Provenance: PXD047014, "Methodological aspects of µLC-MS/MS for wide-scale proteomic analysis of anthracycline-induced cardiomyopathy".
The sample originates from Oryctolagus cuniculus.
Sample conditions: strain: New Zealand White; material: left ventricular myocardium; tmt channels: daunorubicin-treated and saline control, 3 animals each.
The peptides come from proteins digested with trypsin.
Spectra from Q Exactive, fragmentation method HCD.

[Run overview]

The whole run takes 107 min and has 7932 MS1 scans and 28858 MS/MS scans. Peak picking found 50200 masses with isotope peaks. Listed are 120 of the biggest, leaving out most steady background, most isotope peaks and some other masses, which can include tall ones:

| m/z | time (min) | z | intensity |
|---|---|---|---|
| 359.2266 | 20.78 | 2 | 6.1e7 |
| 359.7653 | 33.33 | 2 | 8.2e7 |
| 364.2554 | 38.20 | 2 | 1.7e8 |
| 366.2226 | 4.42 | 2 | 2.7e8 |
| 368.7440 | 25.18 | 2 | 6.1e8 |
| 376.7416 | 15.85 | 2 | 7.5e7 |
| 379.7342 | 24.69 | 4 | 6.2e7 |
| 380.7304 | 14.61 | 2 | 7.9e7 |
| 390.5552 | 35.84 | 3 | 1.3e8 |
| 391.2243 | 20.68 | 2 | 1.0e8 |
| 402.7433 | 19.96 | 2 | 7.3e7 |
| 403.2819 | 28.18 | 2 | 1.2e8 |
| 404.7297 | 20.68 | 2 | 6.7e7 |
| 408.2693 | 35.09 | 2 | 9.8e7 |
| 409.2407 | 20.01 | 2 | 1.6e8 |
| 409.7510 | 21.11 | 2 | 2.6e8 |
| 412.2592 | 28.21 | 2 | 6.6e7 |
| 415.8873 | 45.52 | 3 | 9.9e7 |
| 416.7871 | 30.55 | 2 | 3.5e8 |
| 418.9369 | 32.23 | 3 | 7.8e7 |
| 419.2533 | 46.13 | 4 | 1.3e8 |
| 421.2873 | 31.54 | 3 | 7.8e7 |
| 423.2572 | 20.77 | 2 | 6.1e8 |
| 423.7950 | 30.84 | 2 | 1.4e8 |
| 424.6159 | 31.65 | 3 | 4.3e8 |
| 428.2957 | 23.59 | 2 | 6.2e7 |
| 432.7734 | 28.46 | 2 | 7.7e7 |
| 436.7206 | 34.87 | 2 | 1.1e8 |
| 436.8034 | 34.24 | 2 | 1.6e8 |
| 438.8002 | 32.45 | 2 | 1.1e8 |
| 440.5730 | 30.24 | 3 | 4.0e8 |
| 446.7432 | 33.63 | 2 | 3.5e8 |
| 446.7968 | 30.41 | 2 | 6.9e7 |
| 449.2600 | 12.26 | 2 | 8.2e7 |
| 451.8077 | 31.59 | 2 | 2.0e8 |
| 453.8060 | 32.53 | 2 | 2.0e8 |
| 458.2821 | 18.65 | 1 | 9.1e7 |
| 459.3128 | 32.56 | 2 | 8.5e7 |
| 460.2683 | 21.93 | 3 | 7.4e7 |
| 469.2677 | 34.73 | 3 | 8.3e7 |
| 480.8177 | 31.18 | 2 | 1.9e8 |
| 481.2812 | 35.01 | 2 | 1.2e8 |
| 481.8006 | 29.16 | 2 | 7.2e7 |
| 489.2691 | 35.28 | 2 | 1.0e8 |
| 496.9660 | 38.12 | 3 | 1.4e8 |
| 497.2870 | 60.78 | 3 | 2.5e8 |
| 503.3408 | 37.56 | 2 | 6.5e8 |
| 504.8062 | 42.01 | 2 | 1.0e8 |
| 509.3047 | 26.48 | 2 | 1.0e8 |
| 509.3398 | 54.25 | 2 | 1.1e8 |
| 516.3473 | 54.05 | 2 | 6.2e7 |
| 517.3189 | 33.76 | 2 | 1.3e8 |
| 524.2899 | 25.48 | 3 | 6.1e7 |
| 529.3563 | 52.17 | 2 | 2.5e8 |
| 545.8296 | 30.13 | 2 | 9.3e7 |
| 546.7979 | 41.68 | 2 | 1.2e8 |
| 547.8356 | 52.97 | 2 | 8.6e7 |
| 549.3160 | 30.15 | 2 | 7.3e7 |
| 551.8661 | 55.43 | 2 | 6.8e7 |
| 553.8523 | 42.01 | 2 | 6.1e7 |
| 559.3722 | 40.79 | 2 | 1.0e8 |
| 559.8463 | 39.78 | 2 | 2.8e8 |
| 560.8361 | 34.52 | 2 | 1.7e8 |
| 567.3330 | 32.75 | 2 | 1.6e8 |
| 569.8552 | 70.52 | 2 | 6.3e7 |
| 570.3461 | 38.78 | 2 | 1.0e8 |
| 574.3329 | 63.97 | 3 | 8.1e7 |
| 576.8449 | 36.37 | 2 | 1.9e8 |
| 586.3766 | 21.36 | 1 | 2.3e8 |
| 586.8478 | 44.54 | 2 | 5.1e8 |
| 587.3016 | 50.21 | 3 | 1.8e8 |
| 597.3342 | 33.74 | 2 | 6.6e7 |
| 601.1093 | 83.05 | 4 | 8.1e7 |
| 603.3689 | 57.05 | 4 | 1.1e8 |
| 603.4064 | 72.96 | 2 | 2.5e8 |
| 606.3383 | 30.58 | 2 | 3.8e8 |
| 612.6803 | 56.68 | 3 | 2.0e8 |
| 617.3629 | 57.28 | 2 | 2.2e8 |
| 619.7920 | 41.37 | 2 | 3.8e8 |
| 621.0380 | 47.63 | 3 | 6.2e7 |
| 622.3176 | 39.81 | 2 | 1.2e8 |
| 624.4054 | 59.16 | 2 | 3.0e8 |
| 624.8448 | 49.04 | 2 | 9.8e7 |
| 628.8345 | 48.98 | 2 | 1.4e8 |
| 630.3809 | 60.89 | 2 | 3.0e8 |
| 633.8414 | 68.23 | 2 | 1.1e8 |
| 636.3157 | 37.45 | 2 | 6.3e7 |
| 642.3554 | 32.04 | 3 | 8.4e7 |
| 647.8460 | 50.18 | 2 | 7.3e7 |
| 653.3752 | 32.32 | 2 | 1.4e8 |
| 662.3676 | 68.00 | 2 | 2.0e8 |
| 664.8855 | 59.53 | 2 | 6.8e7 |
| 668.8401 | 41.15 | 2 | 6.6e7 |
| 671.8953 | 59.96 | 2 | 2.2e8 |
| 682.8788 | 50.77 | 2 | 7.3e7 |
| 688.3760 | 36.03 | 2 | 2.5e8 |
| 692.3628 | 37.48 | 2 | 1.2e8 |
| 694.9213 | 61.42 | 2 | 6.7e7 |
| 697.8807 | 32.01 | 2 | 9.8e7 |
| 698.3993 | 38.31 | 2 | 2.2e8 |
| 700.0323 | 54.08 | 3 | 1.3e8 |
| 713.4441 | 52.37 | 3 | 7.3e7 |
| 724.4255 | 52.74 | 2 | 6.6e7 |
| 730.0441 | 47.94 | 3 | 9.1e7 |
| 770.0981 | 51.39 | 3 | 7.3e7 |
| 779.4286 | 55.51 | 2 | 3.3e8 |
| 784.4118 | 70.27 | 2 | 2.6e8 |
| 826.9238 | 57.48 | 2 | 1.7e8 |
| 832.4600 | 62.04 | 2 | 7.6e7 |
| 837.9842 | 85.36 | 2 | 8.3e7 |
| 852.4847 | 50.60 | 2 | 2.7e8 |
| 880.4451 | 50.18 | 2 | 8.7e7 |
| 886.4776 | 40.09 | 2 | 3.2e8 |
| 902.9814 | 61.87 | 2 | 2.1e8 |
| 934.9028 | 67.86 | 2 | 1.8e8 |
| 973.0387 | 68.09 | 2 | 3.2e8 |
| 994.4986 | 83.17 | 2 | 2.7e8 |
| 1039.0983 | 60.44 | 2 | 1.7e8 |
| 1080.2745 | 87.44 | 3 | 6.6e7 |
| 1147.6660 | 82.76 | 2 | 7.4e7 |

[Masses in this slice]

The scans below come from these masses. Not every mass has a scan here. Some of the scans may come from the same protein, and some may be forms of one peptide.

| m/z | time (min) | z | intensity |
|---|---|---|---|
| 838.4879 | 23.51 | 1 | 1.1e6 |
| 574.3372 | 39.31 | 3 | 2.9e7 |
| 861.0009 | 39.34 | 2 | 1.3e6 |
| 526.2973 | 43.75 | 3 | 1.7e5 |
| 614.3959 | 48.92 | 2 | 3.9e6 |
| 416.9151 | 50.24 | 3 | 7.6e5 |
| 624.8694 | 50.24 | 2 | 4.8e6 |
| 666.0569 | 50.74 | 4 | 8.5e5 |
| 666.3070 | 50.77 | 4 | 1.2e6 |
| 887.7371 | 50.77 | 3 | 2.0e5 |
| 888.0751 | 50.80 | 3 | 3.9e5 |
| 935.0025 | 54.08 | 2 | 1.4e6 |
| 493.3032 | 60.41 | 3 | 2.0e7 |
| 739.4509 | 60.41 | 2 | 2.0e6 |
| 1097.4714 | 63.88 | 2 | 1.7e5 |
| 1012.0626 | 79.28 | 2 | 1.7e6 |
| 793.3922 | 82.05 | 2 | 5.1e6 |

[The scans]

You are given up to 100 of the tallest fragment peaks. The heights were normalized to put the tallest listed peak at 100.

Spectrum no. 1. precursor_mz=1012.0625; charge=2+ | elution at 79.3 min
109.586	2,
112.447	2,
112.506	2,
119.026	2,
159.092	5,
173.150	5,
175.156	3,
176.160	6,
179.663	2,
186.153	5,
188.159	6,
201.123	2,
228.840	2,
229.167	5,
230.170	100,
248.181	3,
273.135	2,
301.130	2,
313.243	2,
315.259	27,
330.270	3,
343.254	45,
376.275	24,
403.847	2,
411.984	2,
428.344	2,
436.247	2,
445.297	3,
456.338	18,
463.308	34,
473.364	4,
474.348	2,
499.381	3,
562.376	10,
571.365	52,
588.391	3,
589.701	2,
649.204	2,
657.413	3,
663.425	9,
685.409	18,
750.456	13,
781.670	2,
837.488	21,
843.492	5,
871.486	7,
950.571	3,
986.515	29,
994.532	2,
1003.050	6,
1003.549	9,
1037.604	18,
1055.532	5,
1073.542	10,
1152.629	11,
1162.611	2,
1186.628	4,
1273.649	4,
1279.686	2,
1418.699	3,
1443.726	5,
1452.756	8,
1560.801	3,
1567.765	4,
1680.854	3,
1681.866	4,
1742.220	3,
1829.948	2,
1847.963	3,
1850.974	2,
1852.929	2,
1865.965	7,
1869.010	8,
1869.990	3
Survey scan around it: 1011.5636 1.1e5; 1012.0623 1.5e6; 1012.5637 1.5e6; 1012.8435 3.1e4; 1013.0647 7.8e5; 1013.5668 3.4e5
Suggested sequence: (tmt)-LLDNWDSLSSTVSK(tmt)
How sure: 99%
From: Apolipoprotein A-I (APOA1, P09809)
Ions assigned:
immonium W	159.09
int SL	201.12
tag ion	230.17
int NW-CO	273.14
int NW	301.13
a1	315.26
b1	343.25
y1	376.28
a2	428.34
y2-H2O	445.30
b2	456.34
y2	463.31
y3	562.38
b3	571.37
a4	657.41
y4	663.43
b4	685.41
y5	750.46
y6	837.49
a5	843.49
b5	871.49
y7	950.57
b6	986.52
prec-H2O(2+)	1003.05
prec-NH3(2+)	1003.55
y8	1037.60
b7-H2O	1055.53
b7	1073.54
y9	1152.63
b8	1186.63
b11-H2O	1443.73
y11	1452.76
b12	1560.80
y12	1567.77
y13	1680.85
y13+i	1681.87

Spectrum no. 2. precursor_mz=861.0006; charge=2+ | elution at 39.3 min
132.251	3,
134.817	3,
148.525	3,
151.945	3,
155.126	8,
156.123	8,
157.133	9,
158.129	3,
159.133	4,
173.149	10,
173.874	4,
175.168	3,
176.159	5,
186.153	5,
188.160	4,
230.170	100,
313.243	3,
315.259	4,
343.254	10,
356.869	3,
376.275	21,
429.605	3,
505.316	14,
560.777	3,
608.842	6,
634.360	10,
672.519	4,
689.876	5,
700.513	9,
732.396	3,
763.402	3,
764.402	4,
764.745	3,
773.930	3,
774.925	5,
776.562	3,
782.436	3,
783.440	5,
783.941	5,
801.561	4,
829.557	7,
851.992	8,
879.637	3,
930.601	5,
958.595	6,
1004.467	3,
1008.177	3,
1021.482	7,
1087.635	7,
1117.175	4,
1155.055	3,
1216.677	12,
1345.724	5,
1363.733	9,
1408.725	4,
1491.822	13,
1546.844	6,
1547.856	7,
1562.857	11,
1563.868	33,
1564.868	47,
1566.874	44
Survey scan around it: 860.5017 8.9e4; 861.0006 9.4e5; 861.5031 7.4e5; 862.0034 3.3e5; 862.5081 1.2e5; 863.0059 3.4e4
Suggested sequence: (tmt)-LK(tmt)EEEEEK(tmt)
How sure: 99%
From: Calreticulin (CALR, P15253)
Ions assigned:
tag ion	230.17
a1	315.26
b1	343.25
y1	376.28
y2	505.32
b6(2+)	608.84
y3	634.36
a2	672.52
y7(2+)	689.88
b2	700.51
y4	763.40
a3	801.56
b3	829.56
prec-H2O(2+)	851.99
a4	930.60
b4	958.60
y6-NH3	1004.47
y6	1021.48
b5	1087.64
b6	1216.68
b7	1345.72

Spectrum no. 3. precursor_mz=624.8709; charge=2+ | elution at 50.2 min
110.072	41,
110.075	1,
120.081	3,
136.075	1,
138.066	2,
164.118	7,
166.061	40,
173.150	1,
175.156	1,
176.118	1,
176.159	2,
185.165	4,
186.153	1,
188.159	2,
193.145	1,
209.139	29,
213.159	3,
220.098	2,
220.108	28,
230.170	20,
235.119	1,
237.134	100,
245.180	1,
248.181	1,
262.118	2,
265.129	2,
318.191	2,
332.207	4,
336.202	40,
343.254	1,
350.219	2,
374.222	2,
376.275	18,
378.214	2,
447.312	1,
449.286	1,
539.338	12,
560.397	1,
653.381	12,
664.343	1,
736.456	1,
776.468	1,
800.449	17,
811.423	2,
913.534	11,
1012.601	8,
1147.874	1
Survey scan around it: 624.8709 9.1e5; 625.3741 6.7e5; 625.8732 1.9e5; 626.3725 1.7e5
Suggested sequence: VHVIFNYK(tmt)
How sure: 99%
From: Calreticulin (CALR, P15253)
Ions assigned:
immonium H	110.07
immonium F	120.08
immonium Y	136.08
int VI-CO	185.17
a2	209.14
int VI	213.16
tag ion	230.17
b2	237.13
int FN	262.12
b3-H2O	318.19
b3	336.20
int HVI	350.22
y1	376.28
b4	449.29
y2	539.34
y3	653.38
y4	800.45
y5	913.53
y6	1012.60

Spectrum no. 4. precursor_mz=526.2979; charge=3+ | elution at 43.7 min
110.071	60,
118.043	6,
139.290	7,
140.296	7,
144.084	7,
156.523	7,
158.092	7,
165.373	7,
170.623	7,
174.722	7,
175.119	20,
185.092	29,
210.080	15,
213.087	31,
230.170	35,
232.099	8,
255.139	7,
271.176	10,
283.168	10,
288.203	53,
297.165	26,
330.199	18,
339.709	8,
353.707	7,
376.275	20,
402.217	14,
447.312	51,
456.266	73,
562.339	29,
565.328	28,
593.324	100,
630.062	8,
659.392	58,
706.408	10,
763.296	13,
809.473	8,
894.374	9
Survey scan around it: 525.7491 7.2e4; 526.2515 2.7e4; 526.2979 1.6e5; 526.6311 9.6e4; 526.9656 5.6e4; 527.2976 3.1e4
Suggested sequence: (tmt)-PEHIPDPDAK(tmt)
How sure: 99%
From: Calreticulin (CALR, P15253)
Ions assigned:
immonium H	110.07
int PD-CO	185.09
int PD	213.09
tag ion	230.17
b3(2+)	297.17
y4(2+)	330.20
b4(2+)	353.71
y1	376.28
y2	447.31
b2	456.27
y3	562.34
a3	565.33
b3	593.32
y4	659.39
b4	706.41

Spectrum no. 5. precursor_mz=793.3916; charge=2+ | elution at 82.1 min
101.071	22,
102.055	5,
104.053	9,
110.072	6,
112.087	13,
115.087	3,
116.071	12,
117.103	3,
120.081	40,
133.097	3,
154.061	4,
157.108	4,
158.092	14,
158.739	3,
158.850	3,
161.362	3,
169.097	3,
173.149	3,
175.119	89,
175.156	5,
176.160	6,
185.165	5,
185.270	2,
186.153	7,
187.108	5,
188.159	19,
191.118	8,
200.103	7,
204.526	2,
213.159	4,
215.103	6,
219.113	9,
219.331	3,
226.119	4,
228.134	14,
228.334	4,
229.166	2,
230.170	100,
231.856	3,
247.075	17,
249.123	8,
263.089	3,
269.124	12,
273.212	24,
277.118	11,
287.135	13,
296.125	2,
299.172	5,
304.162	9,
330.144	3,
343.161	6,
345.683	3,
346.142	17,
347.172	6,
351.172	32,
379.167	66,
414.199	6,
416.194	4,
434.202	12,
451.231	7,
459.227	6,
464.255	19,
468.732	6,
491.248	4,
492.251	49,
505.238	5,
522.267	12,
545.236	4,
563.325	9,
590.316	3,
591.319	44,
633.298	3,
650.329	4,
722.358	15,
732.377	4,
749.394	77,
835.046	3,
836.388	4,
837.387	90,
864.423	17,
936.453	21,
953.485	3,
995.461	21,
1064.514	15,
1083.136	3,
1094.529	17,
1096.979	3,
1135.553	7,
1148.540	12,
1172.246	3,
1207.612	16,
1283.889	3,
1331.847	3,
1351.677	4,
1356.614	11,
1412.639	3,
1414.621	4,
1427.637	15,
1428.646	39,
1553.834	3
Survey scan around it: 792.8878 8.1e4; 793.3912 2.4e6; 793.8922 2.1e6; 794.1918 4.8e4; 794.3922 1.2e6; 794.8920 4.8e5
Suggested sequence: (tmt)-C(mmts)LVMDVQAFER
How sure: 99%
From: cAMP-dependent protein kinase type II-alpha regulatory subunit (PRKAR2A, G1U522)
Ions assigned:
immonium Q	101.07
immonium E	102.06
immonium M	104.05
immonium R-NH3	112.09
immonium F	120.08
y1-H2O	157.11
y1-NH3	158.09
y1	175.12
int LV-CO	185.17
int DV-CO	187.11
int AF-CO	191.12
int QA	200.10
int LV	213.16
int DV	215.10
int AF	219.11
int VQ	228.13
tag ion	230.17
int MD	247.08
int FE-CO	249.12
int FE	277.12
y2-NH3	287.14
int VQA	299.17
y2	304.16
int DVQ	343.16
int VMD	346.14
int QAF	347.17
a1	351.17
b1	379.17
int DVQA	414.20
y3-NH3	434.20
y3	451.23
int LVMD	459.23
a2	464.26
b2	492.25
y4-NH3	505.24
y4	522.27
a3	563.33
b3	591.32
y5-NH3	633.30
y5	650.33
b4	722.36
y6	749.39
b5	837.39
y7	864.42
b6	936.45
y8	995.46
b7	1064.51
y9	1094.53
b8	1135.55
y10	1207.61

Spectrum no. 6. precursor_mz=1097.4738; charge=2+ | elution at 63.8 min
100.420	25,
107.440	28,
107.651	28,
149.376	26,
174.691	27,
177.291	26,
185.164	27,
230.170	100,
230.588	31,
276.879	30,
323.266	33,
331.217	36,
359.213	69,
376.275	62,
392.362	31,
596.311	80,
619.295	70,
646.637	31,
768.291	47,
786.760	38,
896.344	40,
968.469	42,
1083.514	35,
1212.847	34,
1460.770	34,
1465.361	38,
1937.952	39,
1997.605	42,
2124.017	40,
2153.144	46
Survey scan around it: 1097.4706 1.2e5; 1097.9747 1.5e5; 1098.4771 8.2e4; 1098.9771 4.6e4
Suggested sequence: (tmt)-EMEC(mmts)AGTNDGSIDAC(mmts)K(tmt)
How sure: 99%
From: Complement factor I (CFI, A0A5F9CAP0)
Ions assigned:
tag ion	230.17
a1	331.22
b1	359.21
y1	376.28
y3	596.31
b3	619.30
b4	768.29
b6	896.34
y7	968.47
y8	1083.51

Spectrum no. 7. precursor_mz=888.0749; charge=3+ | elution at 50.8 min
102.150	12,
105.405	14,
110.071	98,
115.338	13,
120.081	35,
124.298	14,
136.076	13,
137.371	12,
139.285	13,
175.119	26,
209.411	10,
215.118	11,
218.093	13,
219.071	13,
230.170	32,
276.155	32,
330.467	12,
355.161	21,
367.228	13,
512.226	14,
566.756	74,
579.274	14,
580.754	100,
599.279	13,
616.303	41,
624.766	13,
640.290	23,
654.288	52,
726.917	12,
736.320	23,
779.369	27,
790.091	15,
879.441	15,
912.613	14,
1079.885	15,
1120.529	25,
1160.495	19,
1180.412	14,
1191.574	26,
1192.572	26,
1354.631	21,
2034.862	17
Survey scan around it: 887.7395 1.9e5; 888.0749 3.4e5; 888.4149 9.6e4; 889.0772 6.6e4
Suggested sequence: (tmt)-TREEEC(mmts)HFYAGGQVYPGEASR at M+1
How sure: 90%
From: thioredoxin-dependent peroxiredoxin (PRDX4, A0A5F9DD95)
Ions assigned:
immonium H	110.07
immonium F	120.08
immonium Y	136.08
y1	175.12
tag ion	230.17
int PGEA	355.16
b6(2+)	512.23
b7(2+)	580.75
y6-NH3	599.28
y6	616.30
b8(2+)	654.29
y7	779.37
y11	1120.53
b7	1160.50
y12	1191.57
y12+i	1192.57
y13	1354.63

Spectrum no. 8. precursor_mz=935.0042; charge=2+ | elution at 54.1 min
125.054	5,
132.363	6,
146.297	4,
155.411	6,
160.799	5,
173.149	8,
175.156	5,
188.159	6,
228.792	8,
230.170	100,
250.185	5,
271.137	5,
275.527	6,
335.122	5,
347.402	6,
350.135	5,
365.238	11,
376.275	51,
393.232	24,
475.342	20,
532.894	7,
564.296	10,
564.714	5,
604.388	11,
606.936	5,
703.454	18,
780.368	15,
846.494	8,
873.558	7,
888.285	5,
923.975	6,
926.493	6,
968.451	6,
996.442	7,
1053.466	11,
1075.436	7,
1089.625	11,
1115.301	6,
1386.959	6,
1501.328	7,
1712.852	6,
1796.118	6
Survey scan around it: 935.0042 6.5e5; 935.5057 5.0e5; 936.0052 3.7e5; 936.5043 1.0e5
Suggested sequence: (tmt)-YGNTDSEGIVEVK(tmt)
How sure: 99%
From: Complement factor I (CFI, A0A5F9CAP0)
Ions assigned:
tag ion	230.17
a1	365.24
y1	376.28
b1	393.23
y2	475.34
b3	564.30
y3	604.39
y4	703.45
b5	780.37
y6	873.56
prec-NH3(2+)	926.49
a7	968.45
b7	996.44
b8	1053.47
y8	1089.63

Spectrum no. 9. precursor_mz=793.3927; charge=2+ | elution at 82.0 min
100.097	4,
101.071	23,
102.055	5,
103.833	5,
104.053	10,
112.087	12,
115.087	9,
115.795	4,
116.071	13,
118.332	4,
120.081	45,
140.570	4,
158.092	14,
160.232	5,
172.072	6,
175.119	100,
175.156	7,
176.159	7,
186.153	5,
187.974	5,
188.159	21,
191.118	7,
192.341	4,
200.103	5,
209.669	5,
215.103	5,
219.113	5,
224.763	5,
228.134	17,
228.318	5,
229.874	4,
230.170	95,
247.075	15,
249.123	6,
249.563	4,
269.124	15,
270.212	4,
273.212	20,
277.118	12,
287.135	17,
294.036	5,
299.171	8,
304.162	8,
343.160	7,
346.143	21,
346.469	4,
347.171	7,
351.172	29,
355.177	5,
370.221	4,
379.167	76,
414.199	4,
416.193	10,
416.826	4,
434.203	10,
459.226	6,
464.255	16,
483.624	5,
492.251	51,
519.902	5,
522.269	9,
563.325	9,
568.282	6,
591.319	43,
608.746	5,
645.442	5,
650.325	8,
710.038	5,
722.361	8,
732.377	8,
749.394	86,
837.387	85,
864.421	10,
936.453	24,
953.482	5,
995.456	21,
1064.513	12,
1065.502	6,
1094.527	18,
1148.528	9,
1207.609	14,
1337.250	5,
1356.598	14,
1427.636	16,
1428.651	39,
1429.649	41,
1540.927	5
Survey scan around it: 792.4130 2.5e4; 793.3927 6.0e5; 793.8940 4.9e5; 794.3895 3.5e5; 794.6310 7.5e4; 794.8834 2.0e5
The same precursor as scan 5 and at about the same time. The peaks in common include that scan's y2, y4, y5, y6, y7, y8, y9 and y10.
Suggested sequence: (tmt)-C(mmts)LVMDVQAFER
How sure: 99%
From: cAMP-dependent protein kinase type II-alpha regulatory subunit (PRKAR2A, G1U522)
Ions assigned:
immonium Q	101.07
immonium E	102.06
immonium M	104.05
immonium R-NH3	112.09
immonium F	120.08
y1-NH3	158.09
y1	175.12
int AF-CO	191.12
int QA	200.10
int DV	215.10
int AF	219.11
int VQ	228.13
tag ion	230.17
int MD	247.08
int FE-CO	249.12
int FE	277.12
y2-NH3	287.14
int VQA	299.17
y2	304.16
int DVQ	343.16
int VMD	346.14
int QAF	347.17
a1	351.17
b1	379.17
int DVQA	414.20
y3-NH3	434.20
int LVMD	459.23
a2	464.26
b2	492.25
y4	522.27
a3	563.33
b3	591.32
y5	650.33
b4	722.36
y6	749.39
b5	837.39
y7	864.42
b6	936.45
y8	995.46
b7	1064.51
y9	1094.53
y10	1207.61

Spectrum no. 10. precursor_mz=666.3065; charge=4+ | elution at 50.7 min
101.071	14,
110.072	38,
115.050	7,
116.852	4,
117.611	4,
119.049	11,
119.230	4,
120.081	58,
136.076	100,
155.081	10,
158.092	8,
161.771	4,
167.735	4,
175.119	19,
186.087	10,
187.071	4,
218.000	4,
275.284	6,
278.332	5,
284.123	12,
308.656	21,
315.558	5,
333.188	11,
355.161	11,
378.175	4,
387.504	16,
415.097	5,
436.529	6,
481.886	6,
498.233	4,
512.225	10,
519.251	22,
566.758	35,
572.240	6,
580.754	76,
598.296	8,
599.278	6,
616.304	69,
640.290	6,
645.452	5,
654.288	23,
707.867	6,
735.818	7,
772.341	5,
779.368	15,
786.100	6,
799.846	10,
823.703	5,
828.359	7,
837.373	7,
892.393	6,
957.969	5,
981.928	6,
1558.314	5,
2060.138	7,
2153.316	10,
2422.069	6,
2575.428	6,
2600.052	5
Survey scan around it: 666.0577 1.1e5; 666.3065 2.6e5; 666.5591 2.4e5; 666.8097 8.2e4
Suggested sequence: (tmt)-TREEEC(mmts)HFYAGGQVYPGEASR at M+1
How sure: 99%
From: thioredoxin-dependent peroxiredoxin (PRDX4, A0A5F9DD95)
Ions assigned:
immonium Q	101.07
immonium H	110.07
int GG	115.05
immonium F	120.08
immonium Y	136.08
int PG	155.08
y1-NH3	158.09
y1	175.12
int GQ	186.09
int GE	187.07
int PGE	284.12
y6(2+)	308.66
y3	333.19
int PGEA	355.16
b7(3+)	387.50
b8(3+)	436.53
b6(2+)	512.23
y5	519.25
b7-NH3(2+)	572.24
b7(2+)	580.75
y6-H2O	598.30
y6-NH3	599.28
y6	616.30
b8(2+)	654.29
b9(2+)	735.82
y7	779.37
b11(2+)	799.85
b12(2+)	828.36
b13(2+)	892.39

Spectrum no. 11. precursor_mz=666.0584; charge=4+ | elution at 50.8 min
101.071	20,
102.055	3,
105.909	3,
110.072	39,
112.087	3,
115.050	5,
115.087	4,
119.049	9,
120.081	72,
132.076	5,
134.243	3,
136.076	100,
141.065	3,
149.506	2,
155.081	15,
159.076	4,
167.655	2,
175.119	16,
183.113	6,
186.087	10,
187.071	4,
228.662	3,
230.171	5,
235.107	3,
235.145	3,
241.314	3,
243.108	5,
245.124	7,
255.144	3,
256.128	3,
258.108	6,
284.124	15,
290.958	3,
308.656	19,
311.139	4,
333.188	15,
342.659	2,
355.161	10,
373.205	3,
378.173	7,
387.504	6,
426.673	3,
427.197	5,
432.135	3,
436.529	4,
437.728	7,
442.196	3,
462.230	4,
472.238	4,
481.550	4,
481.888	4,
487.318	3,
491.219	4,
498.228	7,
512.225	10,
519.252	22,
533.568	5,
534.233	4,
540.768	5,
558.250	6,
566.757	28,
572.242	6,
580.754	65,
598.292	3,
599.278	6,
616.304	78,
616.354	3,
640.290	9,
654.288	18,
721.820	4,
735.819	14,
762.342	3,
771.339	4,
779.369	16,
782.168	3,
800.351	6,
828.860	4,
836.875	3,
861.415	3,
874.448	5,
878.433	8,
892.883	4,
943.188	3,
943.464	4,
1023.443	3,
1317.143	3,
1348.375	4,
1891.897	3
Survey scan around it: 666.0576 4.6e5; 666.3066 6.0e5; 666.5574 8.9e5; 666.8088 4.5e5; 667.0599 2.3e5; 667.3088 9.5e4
Suggested sequence: (tmt)-TREEEC(mmts)HFYAGGQVYPGEASR
How sure: 99%
From: thioredoxin-dependent peroxiredoxin (PRDX4, A0A5F9DD95)
Ions assigned:
immonium Q	101.07
immonium E	102.06
immonium H	110.07
immonium R-NH3	112.09
int GG	115.05
immonium F	120.08
immonium Y	136.08
int AS-H2O	141.07
int PG	155.08
int AS	159.08
y1	175.12
int GQ	186.09
int GE	187.07
tag ion	230.17
int YA	235.11
int GGQ	243.11
y2-NH3	245.12
int GEA	258.11
int PGE	284.12
y6(2+)	308.66
int FY	311.14
y3	333.19
int PGEA	355.16
b4(2+)	373.21
b7(3+)	387.50
b8(3+)	436.53
b5(2+)	437.73
int PGEAS	442.20
y4	462.23
b2	487.32
b6(2+)	512.23
y5	519.25
b11(3+)	533.57
b7-NH3(2+)	572.24
b7(2+)	580.75
y6-H2O	598.29
y6-NH3	599.28
y6	616.30
b8(2+)	654.29
b9(2+)	735.82
y7-NH3	762.34
b10(2+)	771.34
y7	779.37
y8-NH3	861.42
b5	874.45
y8	878.43
b6	1023.44

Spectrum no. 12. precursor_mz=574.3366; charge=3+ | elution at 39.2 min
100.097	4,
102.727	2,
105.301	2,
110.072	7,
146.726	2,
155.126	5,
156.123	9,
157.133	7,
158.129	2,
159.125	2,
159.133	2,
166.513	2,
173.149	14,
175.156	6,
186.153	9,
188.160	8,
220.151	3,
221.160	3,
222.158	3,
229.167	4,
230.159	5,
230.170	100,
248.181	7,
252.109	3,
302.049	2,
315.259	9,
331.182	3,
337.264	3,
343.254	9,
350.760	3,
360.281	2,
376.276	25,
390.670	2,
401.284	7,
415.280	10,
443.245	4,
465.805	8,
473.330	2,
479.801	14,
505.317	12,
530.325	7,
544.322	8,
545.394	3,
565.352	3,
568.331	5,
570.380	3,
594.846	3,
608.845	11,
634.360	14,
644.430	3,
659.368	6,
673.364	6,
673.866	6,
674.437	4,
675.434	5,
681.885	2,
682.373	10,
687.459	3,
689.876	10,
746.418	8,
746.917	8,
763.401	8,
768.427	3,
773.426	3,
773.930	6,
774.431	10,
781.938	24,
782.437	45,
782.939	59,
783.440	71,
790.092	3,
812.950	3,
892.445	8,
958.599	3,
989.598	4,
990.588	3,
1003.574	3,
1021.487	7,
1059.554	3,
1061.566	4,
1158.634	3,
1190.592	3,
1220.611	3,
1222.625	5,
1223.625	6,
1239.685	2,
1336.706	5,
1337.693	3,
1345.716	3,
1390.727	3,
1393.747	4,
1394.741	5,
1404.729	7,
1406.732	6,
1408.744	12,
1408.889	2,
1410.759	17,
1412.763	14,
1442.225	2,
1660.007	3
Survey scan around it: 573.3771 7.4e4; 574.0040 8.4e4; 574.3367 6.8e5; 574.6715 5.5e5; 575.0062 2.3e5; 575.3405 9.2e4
Same neutral mass as scan 2, in a different charge state and at about the same time. Recurring here: scan 2's b6(2+), b7, y1, y2, y3, y4, y6 and y7(2+).
Suggested sequence: (tmt)-LK(tmt)EEEEEK(tmt)
How sure: 99%
From: Calreticulin (CALR, P15253)
Ions assigned:
tag ion	230.17
a1	315.26
b1	343.25
b2(2+)	350.76
y1	376.28
b3(2+)	415.28
b4(2+)	479.80
y2	505.32
b5(2+)	544.32
prec-H2O(3+)	568.33
b6(2+)	608.85
y3	634.36
b7(2+)	673.36
b7(2+)+i	673.87
y7(2+)	689.88
y4	763.40
y5	892.45
b4	958.60
y6	1021.49
b7	1345.72

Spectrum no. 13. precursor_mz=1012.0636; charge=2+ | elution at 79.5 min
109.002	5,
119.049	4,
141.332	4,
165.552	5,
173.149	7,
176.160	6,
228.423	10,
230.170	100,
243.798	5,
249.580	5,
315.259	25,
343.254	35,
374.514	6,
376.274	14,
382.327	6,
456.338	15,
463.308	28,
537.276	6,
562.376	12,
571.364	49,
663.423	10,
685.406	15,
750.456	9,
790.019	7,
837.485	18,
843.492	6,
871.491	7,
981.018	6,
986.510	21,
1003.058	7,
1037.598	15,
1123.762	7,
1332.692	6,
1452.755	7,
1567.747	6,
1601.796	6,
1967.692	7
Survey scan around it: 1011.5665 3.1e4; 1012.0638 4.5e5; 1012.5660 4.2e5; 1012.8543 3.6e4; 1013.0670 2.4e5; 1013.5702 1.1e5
The same precursor as scan 1 and at about the same time. Recurring here: scan 1's y1, y2, y3, y4, y5, y6, y8 and y11.
Suggested sequence: (tmt)-LLDNWDSLSSTVSK(tmt)
How sure: 99%
From: Apolipoprotein A-I (APOA1, P09809)
Ions assigned:
tag ion	230.17
a1	315.26
b1	343.25
y1	376.27
b2	456.34
y2	463.31
y3	562.38
b3	571.36
y4	663.42
b4	685.41
y5	750.46
y6	837.49
a5	843.49
b5	871.49
b6	986.51
prec-H2O(2+)	1003.06
y8	1037.60
y11	1452.76

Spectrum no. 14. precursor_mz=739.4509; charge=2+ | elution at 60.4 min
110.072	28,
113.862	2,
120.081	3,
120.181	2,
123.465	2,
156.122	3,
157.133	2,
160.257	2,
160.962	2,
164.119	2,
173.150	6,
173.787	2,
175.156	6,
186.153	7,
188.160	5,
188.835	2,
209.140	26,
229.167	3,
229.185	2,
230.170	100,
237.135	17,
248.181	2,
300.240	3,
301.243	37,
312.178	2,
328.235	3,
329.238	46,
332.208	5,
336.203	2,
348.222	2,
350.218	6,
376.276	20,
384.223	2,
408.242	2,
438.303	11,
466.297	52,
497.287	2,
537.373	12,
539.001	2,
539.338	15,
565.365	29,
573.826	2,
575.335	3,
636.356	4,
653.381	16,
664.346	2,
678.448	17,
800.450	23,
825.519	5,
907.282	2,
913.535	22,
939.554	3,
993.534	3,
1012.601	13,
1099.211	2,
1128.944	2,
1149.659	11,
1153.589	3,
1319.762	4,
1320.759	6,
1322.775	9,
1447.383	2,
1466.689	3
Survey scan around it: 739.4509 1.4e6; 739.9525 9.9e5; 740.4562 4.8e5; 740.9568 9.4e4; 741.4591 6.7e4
Against scan 3, this peptide measures about 229.16 Da heavier. Shared peaks include scan 3's y1, y2, y3, y4, y5 and y6. Shifted by that mass: scan 3's b2 to 466.30, b3 to 565.37, b4 to 678.45.
Suggested sequence: (tmt)-VHVIFNYK(tmt)
How sure: 99%
From: Calreticulin (CALR, P15253)
Ions assigned:
immonium H	110.07
immonium F	120.08
int HV-CO	209.14
tag ion	230.17
int HV	237.14
a1	301.24
b1	329.24
int HVI	350.22
y1	376.28
a2	438.30
b2	466.30
int HVIF	497.29
a3	537.37
y2	539.34
b3	565.37
y7(2+)	575.34
y3-NH3	636.36
y3	653.38
b4	678.45
y4	800.45
b5	825.52
y5	913.54
b6	939.55
y6	1012.60
y7	1149.66

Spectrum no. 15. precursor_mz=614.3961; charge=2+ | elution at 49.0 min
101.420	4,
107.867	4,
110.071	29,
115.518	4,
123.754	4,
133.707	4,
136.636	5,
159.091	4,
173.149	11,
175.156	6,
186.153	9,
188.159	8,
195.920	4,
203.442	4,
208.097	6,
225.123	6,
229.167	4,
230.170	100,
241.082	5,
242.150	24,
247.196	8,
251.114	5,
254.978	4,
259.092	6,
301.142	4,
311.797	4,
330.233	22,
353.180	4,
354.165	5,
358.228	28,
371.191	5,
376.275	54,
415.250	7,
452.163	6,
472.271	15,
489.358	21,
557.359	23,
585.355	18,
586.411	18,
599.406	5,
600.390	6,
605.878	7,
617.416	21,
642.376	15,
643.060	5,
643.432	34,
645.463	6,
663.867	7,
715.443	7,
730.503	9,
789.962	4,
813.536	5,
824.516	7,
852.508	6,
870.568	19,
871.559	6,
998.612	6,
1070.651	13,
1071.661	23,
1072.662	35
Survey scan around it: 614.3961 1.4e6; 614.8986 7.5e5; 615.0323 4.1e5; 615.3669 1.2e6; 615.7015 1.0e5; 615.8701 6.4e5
Suggested sequence: (tmt)-QGGLGPIK(tmt)
How sure: 99%
From: thioredoxin-dependent peroxiredoxin (PRDX4, A0A5F9DD95)
Ions assigned:
tag ion	230.17
a1	330.23
b1	358.23
y1	376.28
b2	415.25
b3	472.27
y2	489.36
a4	557.36
b4	585.36
y3	586.41
prec-NH3(2+)	605.88
b5	642.38
y4	643.43
y6	813.54
a7	824.52
b7	852.51

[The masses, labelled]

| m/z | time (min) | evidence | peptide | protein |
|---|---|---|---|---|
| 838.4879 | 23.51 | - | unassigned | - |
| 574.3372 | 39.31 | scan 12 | (tmt)-LK(tmt)EEEEEK(tmt) | CALR |
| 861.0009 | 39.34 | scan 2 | (tmt)-LK(tmt)EEEEEK(tmt) | CALR |
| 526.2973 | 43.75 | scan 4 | (tmt)-PEHIPDPDAK(tmt) | CALR |
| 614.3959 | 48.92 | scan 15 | (tmt)-QGGLGPIK(tmt) | PRDX4 |
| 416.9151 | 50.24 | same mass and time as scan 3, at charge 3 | VHVIFNYK(tmt) | CALR |
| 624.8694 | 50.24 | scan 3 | VHVIFNYK(tmt) | CALR |
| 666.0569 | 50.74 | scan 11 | (tmt)-TREEEC(mmts)HFYAGGQVYPGEASR | PRDX4 |
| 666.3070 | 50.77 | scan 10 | (tmt)-TREEEC(mmts)HFYAGGQVYPGEASR at M+1 | PRDX4 |
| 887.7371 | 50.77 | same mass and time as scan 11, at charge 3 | (tmt)-TREEEC(mmts)HFYAGGQVYPGEASR | PRDX4 |
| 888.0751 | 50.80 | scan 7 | (tmt)-TREEEC(mmts)HFYAGGQVYPGEASR at M+1 | PRDX4 |
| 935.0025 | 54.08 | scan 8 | (tmt)-YGNTDSEGIVEVK(tmt) | CFI |
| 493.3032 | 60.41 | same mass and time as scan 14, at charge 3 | (tmt)-VHVIFNYK(tmt) | CALR |
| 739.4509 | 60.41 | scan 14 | (tmt)-VHVIFNYK(tmt) | CALR |
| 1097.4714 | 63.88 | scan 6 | (tmt)-EMEC(mmts)AGTNDGSIDAC(mmts)K(tmt) | CFI |
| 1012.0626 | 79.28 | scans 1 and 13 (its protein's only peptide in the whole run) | (tmt)-LLDNWDSLSSTVSK(tmt) | APOA1 (rests on one peptide) |
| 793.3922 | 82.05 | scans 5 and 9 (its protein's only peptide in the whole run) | (tmt)-C(mmts)LVMDVQAFER | PRKAR2A (rests on one peptide) |

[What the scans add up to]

- Scans 2, 3, 4, 12 and 14: 3 peptides of Calreticulin (CALR, P15253). These scans cover residues 144-151, 239-248 and 367-374 of its 418 residues.
- Scans 6 and 8: 2 peptides of Complement factor I (CFI, A0A5F9CAP0). These scans cover residues 138-150 and 529-544 of its 605 residues.
- Scans 7, 10, 11 and 15: 2 peptides of thioredoxin-dependent peroxiredoxin (PRDX4, A0A5F9DD95). These scans cover residues 43-63 and 163-170 of its 278 residues.